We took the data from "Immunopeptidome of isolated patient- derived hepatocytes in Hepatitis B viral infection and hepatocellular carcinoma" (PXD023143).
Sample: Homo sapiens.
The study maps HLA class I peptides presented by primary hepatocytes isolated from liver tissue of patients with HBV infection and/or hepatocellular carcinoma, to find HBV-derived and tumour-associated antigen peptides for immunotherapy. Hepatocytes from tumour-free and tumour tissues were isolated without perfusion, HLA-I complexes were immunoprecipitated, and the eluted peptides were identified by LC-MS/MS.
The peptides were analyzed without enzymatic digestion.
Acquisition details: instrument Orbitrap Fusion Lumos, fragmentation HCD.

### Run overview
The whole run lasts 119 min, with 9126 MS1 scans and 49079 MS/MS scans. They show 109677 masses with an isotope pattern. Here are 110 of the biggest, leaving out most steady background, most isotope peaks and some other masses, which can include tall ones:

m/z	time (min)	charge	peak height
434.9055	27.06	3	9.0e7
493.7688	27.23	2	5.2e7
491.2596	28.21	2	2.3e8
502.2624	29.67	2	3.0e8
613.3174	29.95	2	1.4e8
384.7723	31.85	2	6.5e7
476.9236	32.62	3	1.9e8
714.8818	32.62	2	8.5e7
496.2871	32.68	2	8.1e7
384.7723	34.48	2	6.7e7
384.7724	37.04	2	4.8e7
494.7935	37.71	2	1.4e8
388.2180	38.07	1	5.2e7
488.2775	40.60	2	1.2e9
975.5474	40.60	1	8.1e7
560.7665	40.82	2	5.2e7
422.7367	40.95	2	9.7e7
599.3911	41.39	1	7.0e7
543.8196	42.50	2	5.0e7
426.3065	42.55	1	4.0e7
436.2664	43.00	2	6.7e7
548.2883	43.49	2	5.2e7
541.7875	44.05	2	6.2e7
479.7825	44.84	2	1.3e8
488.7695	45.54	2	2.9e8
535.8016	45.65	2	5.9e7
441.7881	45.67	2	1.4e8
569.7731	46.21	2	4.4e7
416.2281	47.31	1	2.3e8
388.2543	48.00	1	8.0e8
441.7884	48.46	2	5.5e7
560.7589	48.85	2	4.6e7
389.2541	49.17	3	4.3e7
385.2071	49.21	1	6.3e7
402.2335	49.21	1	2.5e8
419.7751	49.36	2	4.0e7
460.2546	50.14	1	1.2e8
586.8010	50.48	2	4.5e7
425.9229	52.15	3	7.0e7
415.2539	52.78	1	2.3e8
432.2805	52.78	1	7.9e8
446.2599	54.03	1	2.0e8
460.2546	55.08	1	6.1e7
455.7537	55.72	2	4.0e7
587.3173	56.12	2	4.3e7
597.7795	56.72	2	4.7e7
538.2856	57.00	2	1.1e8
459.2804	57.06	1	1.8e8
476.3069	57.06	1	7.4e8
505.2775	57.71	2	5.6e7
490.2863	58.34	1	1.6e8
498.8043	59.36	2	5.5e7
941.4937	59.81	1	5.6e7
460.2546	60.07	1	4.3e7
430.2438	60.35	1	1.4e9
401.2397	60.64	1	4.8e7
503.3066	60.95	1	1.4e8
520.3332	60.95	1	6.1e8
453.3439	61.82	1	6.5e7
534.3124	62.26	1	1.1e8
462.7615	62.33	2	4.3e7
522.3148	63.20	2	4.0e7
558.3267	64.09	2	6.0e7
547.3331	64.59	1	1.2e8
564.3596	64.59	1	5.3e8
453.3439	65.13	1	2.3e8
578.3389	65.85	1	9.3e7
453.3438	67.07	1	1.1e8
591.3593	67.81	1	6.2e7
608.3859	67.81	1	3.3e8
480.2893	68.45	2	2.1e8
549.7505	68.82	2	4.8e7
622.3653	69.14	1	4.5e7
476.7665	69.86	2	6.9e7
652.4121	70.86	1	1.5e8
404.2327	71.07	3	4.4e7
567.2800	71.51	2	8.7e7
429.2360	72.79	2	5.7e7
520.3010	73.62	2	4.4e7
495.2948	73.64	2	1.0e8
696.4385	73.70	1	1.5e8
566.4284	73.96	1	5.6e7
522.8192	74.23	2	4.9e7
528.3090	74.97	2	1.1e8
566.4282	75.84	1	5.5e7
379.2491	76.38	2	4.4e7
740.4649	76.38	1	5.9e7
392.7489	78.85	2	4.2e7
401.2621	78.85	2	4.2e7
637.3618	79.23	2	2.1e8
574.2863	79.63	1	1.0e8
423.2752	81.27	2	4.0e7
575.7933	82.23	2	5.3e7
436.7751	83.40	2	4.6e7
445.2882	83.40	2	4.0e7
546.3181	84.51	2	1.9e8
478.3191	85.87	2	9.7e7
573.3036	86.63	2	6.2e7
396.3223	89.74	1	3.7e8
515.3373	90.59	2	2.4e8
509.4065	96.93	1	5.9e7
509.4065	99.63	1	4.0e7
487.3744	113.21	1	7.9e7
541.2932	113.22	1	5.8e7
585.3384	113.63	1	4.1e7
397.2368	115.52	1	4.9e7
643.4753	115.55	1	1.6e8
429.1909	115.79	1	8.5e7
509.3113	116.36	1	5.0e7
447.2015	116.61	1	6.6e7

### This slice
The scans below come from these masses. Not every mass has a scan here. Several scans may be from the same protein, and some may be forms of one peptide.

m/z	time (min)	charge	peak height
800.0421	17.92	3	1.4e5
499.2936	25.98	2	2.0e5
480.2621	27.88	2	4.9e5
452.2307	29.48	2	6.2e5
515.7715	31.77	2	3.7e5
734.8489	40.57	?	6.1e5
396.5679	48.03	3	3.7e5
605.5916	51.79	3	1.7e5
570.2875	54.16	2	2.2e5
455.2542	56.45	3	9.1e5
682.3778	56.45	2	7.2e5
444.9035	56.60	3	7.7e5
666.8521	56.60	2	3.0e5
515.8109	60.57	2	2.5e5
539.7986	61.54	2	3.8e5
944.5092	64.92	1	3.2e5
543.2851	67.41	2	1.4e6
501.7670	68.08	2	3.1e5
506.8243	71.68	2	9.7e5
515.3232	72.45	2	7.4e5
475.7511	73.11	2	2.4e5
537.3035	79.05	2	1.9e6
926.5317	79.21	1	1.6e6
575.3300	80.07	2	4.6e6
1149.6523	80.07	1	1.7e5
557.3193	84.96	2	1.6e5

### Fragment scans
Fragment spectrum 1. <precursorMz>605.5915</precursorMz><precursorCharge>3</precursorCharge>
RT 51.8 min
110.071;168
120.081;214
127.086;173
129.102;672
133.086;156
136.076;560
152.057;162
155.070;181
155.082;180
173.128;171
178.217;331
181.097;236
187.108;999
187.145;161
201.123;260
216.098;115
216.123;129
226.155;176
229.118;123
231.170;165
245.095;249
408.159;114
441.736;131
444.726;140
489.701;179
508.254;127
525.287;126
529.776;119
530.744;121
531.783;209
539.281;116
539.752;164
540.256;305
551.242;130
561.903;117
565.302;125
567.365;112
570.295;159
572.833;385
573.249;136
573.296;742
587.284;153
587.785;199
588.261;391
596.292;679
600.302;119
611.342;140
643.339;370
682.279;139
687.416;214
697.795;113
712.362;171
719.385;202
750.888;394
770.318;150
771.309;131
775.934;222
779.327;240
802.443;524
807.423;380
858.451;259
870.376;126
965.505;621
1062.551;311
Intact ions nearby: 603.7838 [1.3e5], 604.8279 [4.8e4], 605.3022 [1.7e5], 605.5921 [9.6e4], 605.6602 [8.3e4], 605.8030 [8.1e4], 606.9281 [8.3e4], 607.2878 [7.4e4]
Potential peptides: no confident match

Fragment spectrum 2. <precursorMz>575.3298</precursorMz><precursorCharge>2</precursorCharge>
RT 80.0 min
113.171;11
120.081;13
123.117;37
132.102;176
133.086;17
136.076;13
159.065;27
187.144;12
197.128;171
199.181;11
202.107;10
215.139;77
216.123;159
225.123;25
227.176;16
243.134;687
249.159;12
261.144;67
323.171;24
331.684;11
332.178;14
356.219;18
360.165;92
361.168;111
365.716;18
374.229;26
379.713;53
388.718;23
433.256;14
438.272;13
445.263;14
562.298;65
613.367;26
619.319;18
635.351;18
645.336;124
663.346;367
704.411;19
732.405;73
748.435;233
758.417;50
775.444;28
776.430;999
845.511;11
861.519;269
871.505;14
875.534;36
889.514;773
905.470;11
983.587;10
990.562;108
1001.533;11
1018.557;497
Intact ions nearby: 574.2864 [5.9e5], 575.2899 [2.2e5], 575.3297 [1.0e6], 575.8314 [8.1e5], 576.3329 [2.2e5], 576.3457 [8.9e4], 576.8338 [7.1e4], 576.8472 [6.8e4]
Potential peptides:
* RYLETILEI (confident, 99%)
From: Baculoviral IAP repeat-containing protein 1 (NAIP, Q13075)
Assigned peaks:
132.102,y1
136.076,imm Y
187.144,internal TI-CO
197.128,internal TI-H2O
199.181,internal IL-CO
215.139,internal TI
227.176,internal IL
243.134,y2-H2O
261.144,y2
323.171,b5-H2O++
332.178,b5++
356.219,y3-H2O
374.229,y3
379.713,b6-H2O++
388.718,b6++
433.256,b3
445.263,b7++
562.298,b4
635.351,a5
645.336,b5-H2O
663.346,b5
748.435,a6
758.417,b6-H2O
776.430,b6
861.519,a7
871.505,b7-H2O
889.514,b7
990.562,a8
1001.533,b8-NH3
1018.557,b8

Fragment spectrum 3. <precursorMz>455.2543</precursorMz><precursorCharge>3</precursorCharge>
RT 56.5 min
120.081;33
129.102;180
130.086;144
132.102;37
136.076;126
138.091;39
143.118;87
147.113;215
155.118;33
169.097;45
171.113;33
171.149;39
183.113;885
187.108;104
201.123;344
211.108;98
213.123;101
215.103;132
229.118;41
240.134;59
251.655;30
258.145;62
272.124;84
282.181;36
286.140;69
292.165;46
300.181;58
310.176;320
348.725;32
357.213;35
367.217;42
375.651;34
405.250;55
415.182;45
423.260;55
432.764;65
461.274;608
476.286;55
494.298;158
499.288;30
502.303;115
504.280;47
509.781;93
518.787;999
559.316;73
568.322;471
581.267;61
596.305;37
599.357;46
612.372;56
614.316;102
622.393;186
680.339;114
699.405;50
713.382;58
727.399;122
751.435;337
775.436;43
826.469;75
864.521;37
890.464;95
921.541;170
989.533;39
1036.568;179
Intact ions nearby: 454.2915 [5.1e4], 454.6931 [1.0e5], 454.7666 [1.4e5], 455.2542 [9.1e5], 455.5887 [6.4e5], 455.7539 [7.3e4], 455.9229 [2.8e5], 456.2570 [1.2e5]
Potential peptides:
* EVVDGLEKAIYK (confident, 99%)
From: Catechol O-methyltransferase (COMT, P21964)
Assigned peaks:
129.102,y1-H2O
130.086,y1-NH3
136.076,imm Y
143.118,internal GL-CO
147.113,y1
171.113,internal GL
187.108,internal VD-CO
201.123,a2
211.108,b2-H2O
215.103,internal VD
229.118,b2
240.134,internal EK-H2O
258.145,internal EK
272.124,internal VDG
286.140,internal DGL
292.165,y2-H2O
310.176,y2
367.217,y6-H2O++
405.250,y3-H2O
415.182,internal DGLE
423.260,y3
432.764,y7++
461.274,y8++
476.286,y4-H2O
494.298,y4
509.781,y9-H2O++
518.787,y9++
559.316,y10-H2O++
568.322,y10++
622.393,y5
751.435,y6
864.521,y7
921.541,y8
1036.568,y9

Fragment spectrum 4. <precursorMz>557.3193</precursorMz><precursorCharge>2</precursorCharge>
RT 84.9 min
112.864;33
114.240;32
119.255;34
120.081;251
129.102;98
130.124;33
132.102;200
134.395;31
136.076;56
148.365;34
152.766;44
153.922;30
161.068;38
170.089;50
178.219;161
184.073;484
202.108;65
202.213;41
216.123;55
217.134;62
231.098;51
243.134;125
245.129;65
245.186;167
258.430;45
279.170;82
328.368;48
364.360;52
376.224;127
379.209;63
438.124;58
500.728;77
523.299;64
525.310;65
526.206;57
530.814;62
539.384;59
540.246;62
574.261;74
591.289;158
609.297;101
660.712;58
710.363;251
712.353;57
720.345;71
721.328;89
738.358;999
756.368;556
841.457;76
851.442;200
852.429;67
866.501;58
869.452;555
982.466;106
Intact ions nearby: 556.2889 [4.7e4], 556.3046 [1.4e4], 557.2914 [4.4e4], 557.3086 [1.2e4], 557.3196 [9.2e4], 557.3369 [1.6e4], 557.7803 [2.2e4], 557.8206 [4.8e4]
Potential peptides:
* QHIETFLIL (confident, 99%)
From: Adenylate cyclase type 6 (ADCY6, O43306)
Assigned peaks:
120.081,imm F
132.102,y1
231.098,internal ET
243.134,internal IE
245.186,y2
379.209,b3
591.289,b5-H2O
609.297,b5
738.358,b6-H2O
756.368,b6
841.457,a7
851.442,b7-H2O
852.429,b7-NH3
869.452,b7

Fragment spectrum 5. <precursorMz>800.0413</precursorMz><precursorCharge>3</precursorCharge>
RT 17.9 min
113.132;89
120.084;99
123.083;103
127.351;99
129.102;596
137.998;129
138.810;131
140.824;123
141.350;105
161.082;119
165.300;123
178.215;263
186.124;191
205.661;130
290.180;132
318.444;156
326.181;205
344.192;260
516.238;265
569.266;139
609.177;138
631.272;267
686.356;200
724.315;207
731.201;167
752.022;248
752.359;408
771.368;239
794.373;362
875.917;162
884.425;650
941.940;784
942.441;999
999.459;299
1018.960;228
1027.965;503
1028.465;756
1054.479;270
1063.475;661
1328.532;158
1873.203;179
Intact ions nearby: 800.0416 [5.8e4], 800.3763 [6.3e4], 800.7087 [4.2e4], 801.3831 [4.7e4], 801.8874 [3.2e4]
Potential peptides: no confident match

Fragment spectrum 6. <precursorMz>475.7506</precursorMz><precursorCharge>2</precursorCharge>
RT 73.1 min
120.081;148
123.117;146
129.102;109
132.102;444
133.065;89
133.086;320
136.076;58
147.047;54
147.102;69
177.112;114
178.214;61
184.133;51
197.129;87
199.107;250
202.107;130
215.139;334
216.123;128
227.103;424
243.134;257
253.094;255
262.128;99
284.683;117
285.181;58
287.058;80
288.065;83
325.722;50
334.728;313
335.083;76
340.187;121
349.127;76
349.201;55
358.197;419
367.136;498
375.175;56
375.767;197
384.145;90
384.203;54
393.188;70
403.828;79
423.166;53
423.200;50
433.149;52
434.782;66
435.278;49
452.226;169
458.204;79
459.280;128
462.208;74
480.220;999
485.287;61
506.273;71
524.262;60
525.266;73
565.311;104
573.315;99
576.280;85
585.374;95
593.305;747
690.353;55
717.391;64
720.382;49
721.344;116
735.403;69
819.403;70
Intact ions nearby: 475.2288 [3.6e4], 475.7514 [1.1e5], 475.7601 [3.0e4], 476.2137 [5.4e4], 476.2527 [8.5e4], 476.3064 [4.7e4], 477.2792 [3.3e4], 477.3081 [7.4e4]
Potential peptides:
* DHNLLPEL (confident, 99%)
From: Baculoviral IAP repeat-containing protein 1 (NAIP, Q13075)
Assigned peaks:
132.102,y1
199.107,internal PE-CO
227.103,internal PE
243.134,y2-H2O
253.094,b2
340.187,y3-H2O
349.127,b3-H2O
358.197,y3
367.136,b3
452.226,a4
462.208,b4-H2O
480.220,b4
565.311,a5
576.280,b5-NH3
593.305,b5
690.353,b6
819.403,b7

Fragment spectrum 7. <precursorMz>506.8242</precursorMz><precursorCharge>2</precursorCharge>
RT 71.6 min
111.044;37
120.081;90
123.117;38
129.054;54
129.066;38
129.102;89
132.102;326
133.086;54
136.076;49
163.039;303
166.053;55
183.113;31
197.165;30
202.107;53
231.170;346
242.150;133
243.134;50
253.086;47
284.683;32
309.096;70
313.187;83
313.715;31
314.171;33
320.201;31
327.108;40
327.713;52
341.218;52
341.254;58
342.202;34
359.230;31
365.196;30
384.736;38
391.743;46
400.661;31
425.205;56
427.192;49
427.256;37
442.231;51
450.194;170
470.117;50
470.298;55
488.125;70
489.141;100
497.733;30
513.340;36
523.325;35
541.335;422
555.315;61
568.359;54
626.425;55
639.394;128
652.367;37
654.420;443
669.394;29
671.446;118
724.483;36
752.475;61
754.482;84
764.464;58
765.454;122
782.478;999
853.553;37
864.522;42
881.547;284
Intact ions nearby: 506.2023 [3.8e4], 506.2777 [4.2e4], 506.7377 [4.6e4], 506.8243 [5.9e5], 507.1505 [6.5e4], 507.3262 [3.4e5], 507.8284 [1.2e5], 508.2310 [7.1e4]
Potential peptides:
* KVLEALQVL (confident, 99%)
From: WD repeat-containing protein 26 (WDR26, Q9H7D7)
Assigned peaks:
132.102,y1
231.170,y2
242.150,internal LQ
243.134,internal LE
313.187,internal ALQ
314.171,internal LEA
327.713,b6++
341.218,y3-H2O
341.254,b3
342.202,y3-NH3
359.230,y3
391.743,b7++
427.256,internal LEAL
442.231,internal EALQ
470.298,b4
513.340,a5
523.325,b5-H2O
541.335,b5
626.425,a6
654.420,b6
754.482,a7
764.464,b7-H2O
765.454,b7-NH3
782.478,b7
853.553,a8
864.522,b8-NH3
881.547,b8

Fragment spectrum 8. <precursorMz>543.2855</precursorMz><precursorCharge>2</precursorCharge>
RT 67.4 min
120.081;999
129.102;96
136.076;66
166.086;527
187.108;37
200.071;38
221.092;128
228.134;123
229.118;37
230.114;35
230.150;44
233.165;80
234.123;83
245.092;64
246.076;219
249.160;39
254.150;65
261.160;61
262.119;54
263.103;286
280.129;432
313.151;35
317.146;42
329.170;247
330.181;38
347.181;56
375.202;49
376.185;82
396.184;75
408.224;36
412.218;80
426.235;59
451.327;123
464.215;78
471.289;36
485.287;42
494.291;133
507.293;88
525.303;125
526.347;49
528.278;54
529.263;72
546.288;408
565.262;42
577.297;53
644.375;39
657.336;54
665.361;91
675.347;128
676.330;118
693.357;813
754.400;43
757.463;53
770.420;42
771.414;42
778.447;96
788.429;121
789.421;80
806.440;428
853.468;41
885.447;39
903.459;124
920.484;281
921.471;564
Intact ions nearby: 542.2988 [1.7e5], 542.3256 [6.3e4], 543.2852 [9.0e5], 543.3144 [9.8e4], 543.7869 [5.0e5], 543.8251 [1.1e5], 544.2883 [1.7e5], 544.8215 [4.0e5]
Potential peptides:
* KTSTQFLNF (confident, 99%)
From: AP-2 complex subunit alpha-2 (AP2A2, O94973)
Assigned peaks:
120.081,imm F
166.086,y1
228.134,internal LN
230.114,internal TQ
230.150,b2
233.165,internal FL-CO
261.160,internal FL
262.119,y2-H2O
263.103,y2-NH3
280.129,y2
317.146,internal STQ
347.181,b6++
375.202,y3-H2O
376.185,y3-NH3
464.215,internal STQF
528.278,b5-H2O
529.263,b5-NH3
546.288,b5
665.361,a6
675.347,b6-H2O
676.330,b6-NH3
693.357,b6
778.447,a7
788.429,b7-H2O
789.421,b7-NH3
806.440,b7
903.459,b8-NH3
920.484,b8

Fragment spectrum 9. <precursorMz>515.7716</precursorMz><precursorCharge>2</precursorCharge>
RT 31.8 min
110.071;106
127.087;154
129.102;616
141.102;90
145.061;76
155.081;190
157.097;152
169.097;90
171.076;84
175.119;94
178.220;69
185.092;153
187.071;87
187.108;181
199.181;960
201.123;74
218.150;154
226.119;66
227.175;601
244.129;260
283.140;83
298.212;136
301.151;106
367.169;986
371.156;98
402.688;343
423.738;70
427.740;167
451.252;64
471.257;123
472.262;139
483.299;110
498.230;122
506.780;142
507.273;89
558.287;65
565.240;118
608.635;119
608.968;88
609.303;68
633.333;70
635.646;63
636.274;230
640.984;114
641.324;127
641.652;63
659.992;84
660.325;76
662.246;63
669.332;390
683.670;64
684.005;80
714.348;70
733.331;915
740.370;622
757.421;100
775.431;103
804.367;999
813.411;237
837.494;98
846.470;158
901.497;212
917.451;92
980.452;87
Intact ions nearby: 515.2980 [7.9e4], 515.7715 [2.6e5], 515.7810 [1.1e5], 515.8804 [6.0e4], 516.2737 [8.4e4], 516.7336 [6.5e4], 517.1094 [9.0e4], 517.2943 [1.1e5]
Potential peptides:
* IIAPANM[Oxidation]ER (confident, 99%)
From: Abl interactor 1 (ABI1, Q8IZP0)
Assigned peaks:
141.102,internal AP-CO
169.097,internal AP
175.119,y1
199.181,a2
227.175,b2
283.140,internal PAN
298.212,b3
367.169,y6++
402.688,y7++
565.240,y4
636.274,y5
669.332,y6-CH4SO
733.331,y6
740.370,y7-CH4SO
804.367,y7
917.451,y8

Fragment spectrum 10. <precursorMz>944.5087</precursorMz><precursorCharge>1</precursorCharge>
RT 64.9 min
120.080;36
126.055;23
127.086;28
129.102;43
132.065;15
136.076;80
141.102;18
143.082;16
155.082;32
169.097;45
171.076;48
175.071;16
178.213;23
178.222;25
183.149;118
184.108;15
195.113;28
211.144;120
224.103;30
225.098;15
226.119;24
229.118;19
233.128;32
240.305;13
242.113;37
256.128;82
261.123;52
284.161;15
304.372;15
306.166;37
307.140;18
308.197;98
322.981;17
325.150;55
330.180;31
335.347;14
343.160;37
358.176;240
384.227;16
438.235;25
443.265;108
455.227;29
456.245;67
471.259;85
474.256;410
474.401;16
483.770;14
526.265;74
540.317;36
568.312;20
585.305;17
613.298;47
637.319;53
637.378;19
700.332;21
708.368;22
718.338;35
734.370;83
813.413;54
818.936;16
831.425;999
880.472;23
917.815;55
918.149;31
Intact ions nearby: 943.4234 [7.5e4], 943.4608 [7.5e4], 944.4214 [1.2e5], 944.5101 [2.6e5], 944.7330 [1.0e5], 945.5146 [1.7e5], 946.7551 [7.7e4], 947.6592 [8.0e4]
Potential peptides:
* IPPYPASSL (confident, 99%)
From: Liprin-alpha-1 (PPFIA1, Q13136)
Assigned peaks:
136.076,imm Y
141.102,internal PA-CO
169.097,internal PA
175.071,internal SS
183.149,a2
195.113,internal PP
211.144,b2
233.128,internal PY-CO
256.128,internal PAS
261.123,internal PY
306.166,y3
308.197,b3
343.160,internal PASS
358.176,internal PPY
443.265,a4
455.227,internal PPYP
456.245,y5-H2O
471.259,b4
474.256,y5
526.265,internal PPYPA
540.317,a5
568.312,b5
613.298,internal PPYPAS
637.319,y6
708.368,b7-H2O
734.370,y7
813.413,b8
831.425,y8

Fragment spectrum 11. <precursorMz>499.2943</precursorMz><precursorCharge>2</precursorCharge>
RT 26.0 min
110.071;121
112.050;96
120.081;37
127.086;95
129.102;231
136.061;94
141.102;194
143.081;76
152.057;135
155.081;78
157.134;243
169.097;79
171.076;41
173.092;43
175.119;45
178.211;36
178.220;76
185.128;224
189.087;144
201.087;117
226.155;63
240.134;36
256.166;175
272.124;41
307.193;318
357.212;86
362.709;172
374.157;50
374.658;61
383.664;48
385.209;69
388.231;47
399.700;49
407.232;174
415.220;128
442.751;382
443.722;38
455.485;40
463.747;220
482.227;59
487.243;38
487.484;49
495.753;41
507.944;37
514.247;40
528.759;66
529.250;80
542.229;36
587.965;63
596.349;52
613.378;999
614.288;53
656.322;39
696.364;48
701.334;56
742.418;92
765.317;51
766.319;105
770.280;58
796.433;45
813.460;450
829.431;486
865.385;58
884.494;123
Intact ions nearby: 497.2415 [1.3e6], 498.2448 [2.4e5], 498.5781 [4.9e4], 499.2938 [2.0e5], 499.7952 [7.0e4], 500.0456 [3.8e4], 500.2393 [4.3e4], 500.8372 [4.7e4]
Potential peptides:
* LAAEPKVNR (confident, 99%)
From: Heterogeneous nuclear ribonucleoproteins C1/C2 (HNRNPC, P07910) (or a close relative)
Assigned peaks:
143.081,internal AA
157.134,a2
173.092,internal AE-CO
175.119,y1
185.128,b2
201.087,internal AE
226.155,internal PK
256.166,b3
272.124,internal AAE
307.193,y5++
357.212,a4
362.709,y6-H2O++
385.209,b4
388.231,y3
407.232,y7++
442.751,y8++
596.349,y5-NH3
613.378,y5
742.418,y6
796.433,y7-NH3
813.460,y7
884.494,y8

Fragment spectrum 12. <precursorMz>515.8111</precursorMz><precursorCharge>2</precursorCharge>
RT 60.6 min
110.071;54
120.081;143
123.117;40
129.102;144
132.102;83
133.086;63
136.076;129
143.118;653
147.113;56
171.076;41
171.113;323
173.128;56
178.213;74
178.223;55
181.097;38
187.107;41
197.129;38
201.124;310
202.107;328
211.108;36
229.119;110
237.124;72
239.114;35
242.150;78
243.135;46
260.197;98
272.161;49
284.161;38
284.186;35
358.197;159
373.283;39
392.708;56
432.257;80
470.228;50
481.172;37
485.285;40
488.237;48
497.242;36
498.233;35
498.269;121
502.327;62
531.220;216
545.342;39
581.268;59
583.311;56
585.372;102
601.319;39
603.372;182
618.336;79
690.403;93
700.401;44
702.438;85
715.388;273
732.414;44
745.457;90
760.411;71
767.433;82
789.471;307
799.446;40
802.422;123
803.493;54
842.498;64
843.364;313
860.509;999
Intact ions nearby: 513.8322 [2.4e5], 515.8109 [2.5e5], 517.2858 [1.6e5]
Potential peptides:
* AVASVTEILK (confident, 99%)
From: DnaJ homolog subfamily C member 13 (DNAJC13, O75165)
Assigned peaks:
129.102,y1-H2O
143.118,a2
147.113,y1
171.113,b2
173.128,internal VT-CO
187.107,internal SV
201.124,internal VT
242.150,b3
243.135,internal EI
260.197,y2
373.283,y3
502.327,y4
603.372,y5
702.438,y6
789.471,y7
842.498,y8-H2O
860.509,y8

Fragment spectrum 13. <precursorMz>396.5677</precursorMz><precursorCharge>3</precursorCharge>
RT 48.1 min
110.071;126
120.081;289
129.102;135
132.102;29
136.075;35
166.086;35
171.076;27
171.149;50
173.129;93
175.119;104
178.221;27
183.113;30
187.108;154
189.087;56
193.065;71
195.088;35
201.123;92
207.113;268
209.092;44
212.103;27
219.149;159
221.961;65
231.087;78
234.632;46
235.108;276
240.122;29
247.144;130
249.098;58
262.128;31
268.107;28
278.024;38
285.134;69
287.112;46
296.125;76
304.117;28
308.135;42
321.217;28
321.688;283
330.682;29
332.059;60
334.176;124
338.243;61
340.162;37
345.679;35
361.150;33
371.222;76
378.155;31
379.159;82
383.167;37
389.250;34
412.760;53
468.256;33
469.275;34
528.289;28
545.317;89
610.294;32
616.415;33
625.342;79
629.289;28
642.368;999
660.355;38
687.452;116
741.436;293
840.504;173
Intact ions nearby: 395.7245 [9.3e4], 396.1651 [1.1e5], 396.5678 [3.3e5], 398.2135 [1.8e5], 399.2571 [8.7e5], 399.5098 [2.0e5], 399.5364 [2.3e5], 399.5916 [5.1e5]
Potential peptides:
* ISFVVPNQKR (confident, 99%)
From: Long-chain-fatty-acid--CoA ligase 4 (ACSL4, O60488)
Assigned peaks:
120.081,imm F
173.129,a2
175.119,y1
183.113,b2-H2O
201.123,b2
207.113,internal SF-CO
212.103,internal PN
219.149,internal FV-CO
235.108,internal SF
247.144,internal FV
321.688,y5++
334.176,internal SFV
340.162,internal PNQ
371.222,y6++
468.256,internal PNQK
528.289,y4-NH3
545.317,y4
625.342,y5-NH3
642.368,y5
741.436,y6
840.504,y7

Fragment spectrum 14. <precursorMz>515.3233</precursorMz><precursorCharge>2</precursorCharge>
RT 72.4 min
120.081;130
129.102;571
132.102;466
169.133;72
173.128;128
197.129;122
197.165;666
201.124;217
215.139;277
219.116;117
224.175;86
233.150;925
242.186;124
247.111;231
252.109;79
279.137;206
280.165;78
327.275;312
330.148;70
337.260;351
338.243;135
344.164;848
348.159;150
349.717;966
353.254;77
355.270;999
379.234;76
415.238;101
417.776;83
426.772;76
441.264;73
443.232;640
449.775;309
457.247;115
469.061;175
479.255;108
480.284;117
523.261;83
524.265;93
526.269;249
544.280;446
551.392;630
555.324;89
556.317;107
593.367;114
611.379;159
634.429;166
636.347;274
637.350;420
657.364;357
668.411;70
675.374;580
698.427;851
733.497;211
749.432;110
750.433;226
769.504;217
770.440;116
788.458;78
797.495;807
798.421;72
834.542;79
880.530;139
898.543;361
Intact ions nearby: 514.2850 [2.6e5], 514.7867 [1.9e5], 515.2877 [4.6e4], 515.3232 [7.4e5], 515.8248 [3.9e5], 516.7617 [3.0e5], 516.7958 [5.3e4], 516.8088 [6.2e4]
Potential peptides:
* KILPVM[Oxidation]VTL (confident, 99%)
From: Solute carrier family 15 member 3 (SLC15A3, Q8IY34)
Assigned peaks:
132.102,y1
169.133,internal PV-CO
173.128,internal VT-CO
197.129,internal PV
201.124,internal VT
215.139,y2-H2O
219.116,internal VM[Oxidation]-CO
224.175,b2-H2O
233.150,y2
242.186,b2
247.111,internal VM[Oxidation]
327.275,a3
330.148,internal M[Oxidation]VT-H2O
337.260,b3-H2O
338.243,b3-NH3
344.164,internal PVM[Oxidation]
348.159,internal M[Oxidation]VT
349.717,b6++
355.270,b3
441.264,b8-NH3++
443.232,internal PVM[Oxidation]V
449.775,b8++
457.247,internal LPVM[Oxidation]
479.255,y4
544.280,internal PVM[Oxidation]VT
551.392,b5
611.379,y6-CH4SO
634.429,b6-CH4SO
657.364,y6-H2O
675.374,y6
698.427,b6
733.497,b7-CH4SO
769.504,a7
788.458,y7
797.495,b7
834.542,b8-CH4SO
880.530,b8-H2O
898.543,b8

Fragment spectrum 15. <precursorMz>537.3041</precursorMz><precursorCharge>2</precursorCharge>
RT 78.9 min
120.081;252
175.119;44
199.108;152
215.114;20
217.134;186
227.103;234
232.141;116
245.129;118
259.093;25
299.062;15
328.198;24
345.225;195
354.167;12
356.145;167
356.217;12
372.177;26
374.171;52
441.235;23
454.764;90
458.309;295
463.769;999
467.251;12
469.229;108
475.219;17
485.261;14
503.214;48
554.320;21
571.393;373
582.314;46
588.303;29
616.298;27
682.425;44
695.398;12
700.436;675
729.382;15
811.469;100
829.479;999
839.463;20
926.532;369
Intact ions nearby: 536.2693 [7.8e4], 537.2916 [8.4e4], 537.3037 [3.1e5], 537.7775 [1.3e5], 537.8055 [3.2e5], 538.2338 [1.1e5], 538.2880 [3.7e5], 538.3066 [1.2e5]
Potential peptides:
* FPEELIIGR (confident, 99%)
From: All-trans-retinol dehydrogenase [NAD(+)] ADH4 (ADH4, P08319)
Assigned peaks:
120.081,imm F
175.119,y1
199.108,internal PE-CO
215.114,y2-NH3
217.134,a2
227.103,internal PE
232.141,y2
245.129,b2
259.093,internal EE
328.198,y3-NH3
345.225,y3
354.167,internal EEL-H2O
356.145,internal PEE
356.217,internal ELI
372.177,internal EEL
374.171,b3
454.764,y8-H2O++
458.309,y4
463.769,y8++
469.229,internal PEEL
475.219,a4
485.261,internal EELI
503.214,b4
571.393,y5
582.314,internal PEELI
588.303,a5
616.298,b5
682.425,y6-H2O
695.398,internal PEELII
700.436,y6
729.382,b6
811.469,y7-H2O
829.479,y7
926.532,y8

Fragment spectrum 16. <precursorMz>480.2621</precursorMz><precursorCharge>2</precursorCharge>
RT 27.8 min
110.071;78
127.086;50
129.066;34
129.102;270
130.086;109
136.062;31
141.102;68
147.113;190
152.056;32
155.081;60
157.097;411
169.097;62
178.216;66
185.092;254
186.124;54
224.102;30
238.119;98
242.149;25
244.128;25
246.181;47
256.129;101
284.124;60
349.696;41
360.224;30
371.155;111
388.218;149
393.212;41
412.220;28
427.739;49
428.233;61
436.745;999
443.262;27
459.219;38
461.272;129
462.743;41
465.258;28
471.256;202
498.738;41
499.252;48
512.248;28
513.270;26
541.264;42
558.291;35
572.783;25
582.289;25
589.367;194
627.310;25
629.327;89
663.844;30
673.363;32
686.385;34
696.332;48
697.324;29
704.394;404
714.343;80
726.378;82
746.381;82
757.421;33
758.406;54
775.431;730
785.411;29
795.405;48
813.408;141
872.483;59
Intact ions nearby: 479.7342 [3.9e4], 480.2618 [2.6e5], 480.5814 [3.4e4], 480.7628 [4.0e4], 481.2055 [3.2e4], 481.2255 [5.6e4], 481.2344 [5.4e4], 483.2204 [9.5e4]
Potential peptides:
* SPADKTNVK (confident, 99%)
From: Hemoglobin subunit alpha (HBA1, P69905) (or a close relative)
Assigned peaks:
129.102,y1-H2O
130.086,y1-NH3
141.102,internal PA-CO
147.113,y1
157.097,a2
169.097,internal PA
185.092,b2
238.119,b3-H2O
244.128,internal DK
246.181,y2
256.129,b3
284.124,internal PAD
360.224,y3
371.155,b4
388.218,y7++
412.220,internal PADK
427.739,y8-H2O++
428.233,y8-NH3++
436.745,y8++
443.262,y4-H2O
459.219,internal DKTN
461.272,y4
471.256,prec-H2O++
499.252,b5
513.270,internal PADKT
582.289,b6-H2O
589.367,y5
627.310,internal PADKTN
686.385,y6-H2O
696.332,b7-H2O
704.394,y6
714.343,b7
757.421,y7-H2O
758.406,y7-NH3
775.431,y7
785.411,a8
795.405,b8-H2O
813.408,b8
872.483,y8

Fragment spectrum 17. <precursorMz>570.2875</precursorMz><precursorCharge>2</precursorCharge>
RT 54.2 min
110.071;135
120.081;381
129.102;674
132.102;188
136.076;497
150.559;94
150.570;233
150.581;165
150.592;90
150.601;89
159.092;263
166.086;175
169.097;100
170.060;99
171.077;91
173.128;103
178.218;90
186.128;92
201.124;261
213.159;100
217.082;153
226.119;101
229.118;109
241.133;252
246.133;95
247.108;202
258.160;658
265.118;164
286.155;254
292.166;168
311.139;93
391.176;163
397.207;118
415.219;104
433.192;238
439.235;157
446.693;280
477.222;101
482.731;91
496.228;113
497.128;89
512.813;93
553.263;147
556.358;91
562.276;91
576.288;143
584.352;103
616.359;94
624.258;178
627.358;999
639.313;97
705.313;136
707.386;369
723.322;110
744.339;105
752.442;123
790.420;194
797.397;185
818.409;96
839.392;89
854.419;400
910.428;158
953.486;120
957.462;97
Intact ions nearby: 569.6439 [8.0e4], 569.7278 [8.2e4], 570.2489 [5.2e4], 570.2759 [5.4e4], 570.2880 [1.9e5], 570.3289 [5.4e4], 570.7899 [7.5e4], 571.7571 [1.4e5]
Potential peptides:
* WVM[Oxidation]PNHQVL (confident, 99%)
From: Proline-rich acidic protein 1 (PRAP1, Q96NZ9)
Assigned peaks:
110.071,imm H
132.102,y1
159.092,imm W
213.159,y2-H2O
258.160,a2
286.155,b2
391.176,b6++
433.192,b3
446.693,b7-NH3++
477.222,internal PNHQ
496.228,b8-NH3++
576.288,internal PNHQV
707.386,y6
790.420,y7-CH4SO
854.419,y7
953.486,y8

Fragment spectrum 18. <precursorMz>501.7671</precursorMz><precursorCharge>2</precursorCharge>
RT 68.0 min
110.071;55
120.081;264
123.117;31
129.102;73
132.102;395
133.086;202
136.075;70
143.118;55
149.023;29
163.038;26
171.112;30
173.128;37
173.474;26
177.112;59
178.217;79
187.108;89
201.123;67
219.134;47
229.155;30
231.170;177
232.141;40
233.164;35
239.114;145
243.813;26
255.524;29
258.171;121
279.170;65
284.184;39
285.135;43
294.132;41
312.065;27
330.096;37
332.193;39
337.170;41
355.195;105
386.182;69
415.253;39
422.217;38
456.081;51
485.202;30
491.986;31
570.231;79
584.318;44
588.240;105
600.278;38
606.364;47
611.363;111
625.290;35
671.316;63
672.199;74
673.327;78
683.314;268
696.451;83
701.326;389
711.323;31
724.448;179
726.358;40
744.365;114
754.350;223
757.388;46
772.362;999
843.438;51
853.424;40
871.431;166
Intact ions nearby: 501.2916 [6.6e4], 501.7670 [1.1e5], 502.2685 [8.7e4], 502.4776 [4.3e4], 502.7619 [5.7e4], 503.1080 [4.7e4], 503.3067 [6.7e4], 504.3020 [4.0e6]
Potential peptides:
* THFDSLAVI (confident, 99%)
From: Long-chain-fatty-acid--CoA ligase 4 (ACSL4, O60488)
Assigned peaks:
110.071,imm H
120.081,imm F
132.102,y1
143.118,internal AV-CO
171.112,internal AV
173.128,internal SL-CO
201.123,internal SL
231.170,y2
239.114,b2
285.135,internal HF
386.182,b3
570.231,b5-H2O
588.240,b5
673.327,a6
683.314,b6-H2O
701.326,b6
744.365,a7
754.350,b7-H2O
772.362,b7
843.438,a8
853.424,b8-H2O
871.431,b8

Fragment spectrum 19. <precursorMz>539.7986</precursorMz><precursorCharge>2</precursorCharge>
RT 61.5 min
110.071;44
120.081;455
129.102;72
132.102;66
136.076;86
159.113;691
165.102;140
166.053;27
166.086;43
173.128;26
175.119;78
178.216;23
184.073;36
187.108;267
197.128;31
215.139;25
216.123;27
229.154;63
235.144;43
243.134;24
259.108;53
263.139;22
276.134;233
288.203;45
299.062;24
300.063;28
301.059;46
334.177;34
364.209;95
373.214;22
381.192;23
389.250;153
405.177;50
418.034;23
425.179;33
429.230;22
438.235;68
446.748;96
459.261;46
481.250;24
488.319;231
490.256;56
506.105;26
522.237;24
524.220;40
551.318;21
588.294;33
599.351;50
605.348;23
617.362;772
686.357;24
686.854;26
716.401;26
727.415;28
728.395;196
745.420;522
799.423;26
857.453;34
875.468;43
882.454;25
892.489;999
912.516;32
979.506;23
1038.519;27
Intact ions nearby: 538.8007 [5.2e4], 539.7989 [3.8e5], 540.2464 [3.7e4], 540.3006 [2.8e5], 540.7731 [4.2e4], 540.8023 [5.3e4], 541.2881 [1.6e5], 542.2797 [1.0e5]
Potential peptides:
* SVFQEVTLR (confident, 99%)
From: Alpha/beta-tubulin-N-acetyltransferase 9 (NAT9, Q9BTE0)
Assigned peaks:
120.081,imm F
159.113,a2
175.119,y1
187.108,b2
197.128,internal TL-H2O
215.139,internal TL
276.134,internal FQ
288.203,y2
334.177,b3
364.209,y6-H2O++
373.214,y6++
389.250,y3
405.177,internal FQE
438.235,y7-NH3++
446.748,y7++
488.319,y4
599.351,y5-H2O
617.362,y5
727.415,y6-H2O
728.395,y6-NH3
745.420,y6
875.468,y7-NH3
892.489,y7

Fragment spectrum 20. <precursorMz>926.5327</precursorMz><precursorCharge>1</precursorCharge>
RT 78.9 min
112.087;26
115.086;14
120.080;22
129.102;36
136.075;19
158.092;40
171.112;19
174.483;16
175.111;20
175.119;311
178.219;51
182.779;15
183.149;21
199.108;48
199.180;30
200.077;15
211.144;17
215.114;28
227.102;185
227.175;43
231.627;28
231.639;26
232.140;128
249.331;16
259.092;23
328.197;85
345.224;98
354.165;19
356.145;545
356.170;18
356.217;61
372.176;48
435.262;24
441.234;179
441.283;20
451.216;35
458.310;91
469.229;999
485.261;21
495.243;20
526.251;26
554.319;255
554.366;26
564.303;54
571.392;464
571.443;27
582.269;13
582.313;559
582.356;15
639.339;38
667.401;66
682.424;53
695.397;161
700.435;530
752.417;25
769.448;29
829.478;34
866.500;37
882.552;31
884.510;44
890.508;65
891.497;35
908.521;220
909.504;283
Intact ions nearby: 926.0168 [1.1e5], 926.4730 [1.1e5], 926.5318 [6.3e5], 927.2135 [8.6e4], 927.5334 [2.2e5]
Compared with scan 15, the neutral mass is about 147.07 Da lighter. Shared peaks include that scan's y1, y2, y3, y4, y5, y6 and y7. Moved by the same mass: scan 15's b3 to 227.102 (b2 here), b4 to 356.145 (b3 here), b5 to 469.229 (b4 here), b6 to 582.313 (b5 here).
Potential peptides:
* PEELIIGR (confident, 99%)
From: All-trans-retinol dehydrogenase [NAD(+)] ADH4 (ADH4, P08319)
Assigned peaks:
112.087,imm R-NH3
171.112,internal IG
175.119,y1
199.108,a2
199.180,internal LI-CO
227.102,b2
227.175,internal LI
232.140,y2
259.092,internal EE
345.224,y3
354.165,internal EEL-H2O
356.145,b3
356.217,internal ELI
372.176,internal EEL
441.234,a4
441.283,y4-NH3
451.216,b4-H2O
458.310,y4
469.229,b4
485.261,internal EELI
554.319,a5
554.366,y5-NH3
564.303,b5-H2O
571.392,y5
582.313,b5
667.401,a6
682.424,y6-H2O
695.397,b6
700.435,y6
752.417,b7
829.478,y7
908.521,prec-H2O
909.504,prec-NH3

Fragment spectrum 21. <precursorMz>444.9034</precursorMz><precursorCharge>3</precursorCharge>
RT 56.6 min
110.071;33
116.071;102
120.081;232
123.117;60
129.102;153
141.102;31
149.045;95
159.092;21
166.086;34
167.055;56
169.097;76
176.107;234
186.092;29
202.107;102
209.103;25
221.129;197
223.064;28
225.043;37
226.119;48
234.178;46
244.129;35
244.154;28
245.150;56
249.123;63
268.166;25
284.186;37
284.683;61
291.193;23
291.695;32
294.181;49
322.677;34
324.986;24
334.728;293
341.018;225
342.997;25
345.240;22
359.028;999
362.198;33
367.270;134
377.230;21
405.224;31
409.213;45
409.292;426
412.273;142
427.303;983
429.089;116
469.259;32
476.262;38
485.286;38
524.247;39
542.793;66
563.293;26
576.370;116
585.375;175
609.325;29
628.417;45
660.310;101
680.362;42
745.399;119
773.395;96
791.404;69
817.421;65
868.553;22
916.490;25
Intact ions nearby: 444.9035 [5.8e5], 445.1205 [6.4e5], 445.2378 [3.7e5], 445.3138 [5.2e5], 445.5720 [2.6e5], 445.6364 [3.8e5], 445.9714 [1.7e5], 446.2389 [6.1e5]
Potential peptides:
* FTPAVHASLDKF (probable, 90%)
From: Hemoglobin subunit alpha (HBA1, P69905) (or a close relative)
Assigned peaks:
110.071,imm H
120.081,imm F
166.086,y1
221.129,a2
249.123,b2
294.181,y2
362.198,y10+++
409.213,y3
542.793,y10++
609.325,y5
680.362,y6
817.421,y7
916.490,y8

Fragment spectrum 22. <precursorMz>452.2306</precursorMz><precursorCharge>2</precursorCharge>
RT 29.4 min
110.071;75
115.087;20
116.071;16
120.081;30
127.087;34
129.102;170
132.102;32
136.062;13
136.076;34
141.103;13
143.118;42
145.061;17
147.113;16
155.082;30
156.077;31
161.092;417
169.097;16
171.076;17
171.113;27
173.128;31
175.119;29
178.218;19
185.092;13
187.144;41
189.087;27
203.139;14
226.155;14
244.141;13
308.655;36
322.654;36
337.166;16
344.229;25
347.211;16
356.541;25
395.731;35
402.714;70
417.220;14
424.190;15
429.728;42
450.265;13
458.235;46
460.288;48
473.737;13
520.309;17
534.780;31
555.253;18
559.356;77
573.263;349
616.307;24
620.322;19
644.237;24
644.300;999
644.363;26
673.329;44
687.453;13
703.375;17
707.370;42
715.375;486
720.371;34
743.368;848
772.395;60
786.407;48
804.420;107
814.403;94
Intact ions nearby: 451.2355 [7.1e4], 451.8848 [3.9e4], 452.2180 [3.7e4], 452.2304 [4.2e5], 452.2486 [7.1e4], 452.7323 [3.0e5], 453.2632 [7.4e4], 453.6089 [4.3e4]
Potential peptides:
* SRVDDAVAA (probable, 95%)
From: Transmembrane protein 141 (TMEM141, Q96I45)
Assigned peaks:
143.118,internal AV-CO
161.092,y2
171.113,internal AV
244.141,b2
322.654,b6++
458.235,b4
555.253,b5-H2O
573.263,b5
616.307,a6
644.300,b6
715.375,a7
743.368,b7
786.407,a8
814.403,b8

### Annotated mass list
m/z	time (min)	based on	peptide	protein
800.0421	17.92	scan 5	unknown	-
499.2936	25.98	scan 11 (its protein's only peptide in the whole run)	LAAEPKVNR	HNRNPC (or a close relative) (rests on one peptide)
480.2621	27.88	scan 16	SPADKTNVK	HBA1 (or a close relative)
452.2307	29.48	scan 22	SRVDDAVAA	TMEM141
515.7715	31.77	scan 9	IIAPANM[Oxidation]ER	ABI1
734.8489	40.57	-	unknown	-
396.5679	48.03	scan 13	ISFVVPNQKR	ACSL4
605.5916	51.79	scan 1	unknown	-
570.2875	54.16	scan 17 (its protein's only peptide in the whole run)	WVM[Oxidation]PNHQVL	PRAP1 (rests on one peptide)
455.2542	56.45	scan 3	EVVDGLEKAIYK	COMT
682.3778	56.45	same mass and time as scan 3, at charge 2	EVVDGLEKAIYK	COMT
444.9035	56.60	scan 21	FTPAVHASLDKF	HBA1 (or a close relative)
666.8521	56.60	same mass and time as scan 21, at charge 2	FTPAVHASLDKF	HBA1 (or a close relative)
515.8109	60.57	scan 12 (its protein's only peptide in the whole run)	AVASVTEILK	DNAJC13 (rests on one peptide)
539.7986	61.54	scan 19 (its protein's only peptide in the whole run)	SVFQEVTLR	NAT9 (rests on one peptide)
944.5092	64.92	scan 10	IPPYPASSL	PPFIA1
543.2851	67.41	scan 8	KTSTQFLNF	AP2A2
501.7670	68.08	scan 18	THFDSLAVI	ACSL4
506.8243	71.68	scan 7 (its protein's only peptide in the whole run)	KVLEALQVL	WDR26 (rests on one peptide)
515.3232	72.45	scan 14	KILPVM[Oxidation]VTL	SLC15A3
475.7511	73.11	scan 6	DHNLLPEL	NAIP
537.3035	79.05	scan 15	FPEELIIGR	ADH4
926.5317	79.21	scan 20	PEELIIGR	ADH4
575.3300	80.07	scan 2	RYLETILEI	NAIP
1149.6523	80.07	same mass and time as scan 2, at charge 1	RYLETILEI	NAIP
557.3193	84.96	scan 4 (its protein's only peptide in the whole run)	QHIETFLIL	ADCY6 (rests on one peptide)

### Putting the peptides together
- Scans 2 and 6: 2 peptides of Baculoviral IAP repeat-containing protein 1 (NAIP, Q13075). These scans cover residues 16-23 and 591-599 of its 1403 residues.
- Scans 13 and 18: 2 peptides of Long-chain-fatty-acid--CoA ligase 4 (ACSL4, O60488). These scans cover residues 63-71 and 613-622 of its 711 residues.
- Scans 15 and 20: 2 peptides of All-trans-retinol dehydrogenase [NAD(+)] ADH4 (ADH4, P08319). These scans cover residues 310-318 of its 380 residues.
- Scans 16 and 21: 2 peptides of Hemoglobin subunit alpha (HBA1, P69905). These scans cover residues 4-12 and 118-129 of its 142 residues.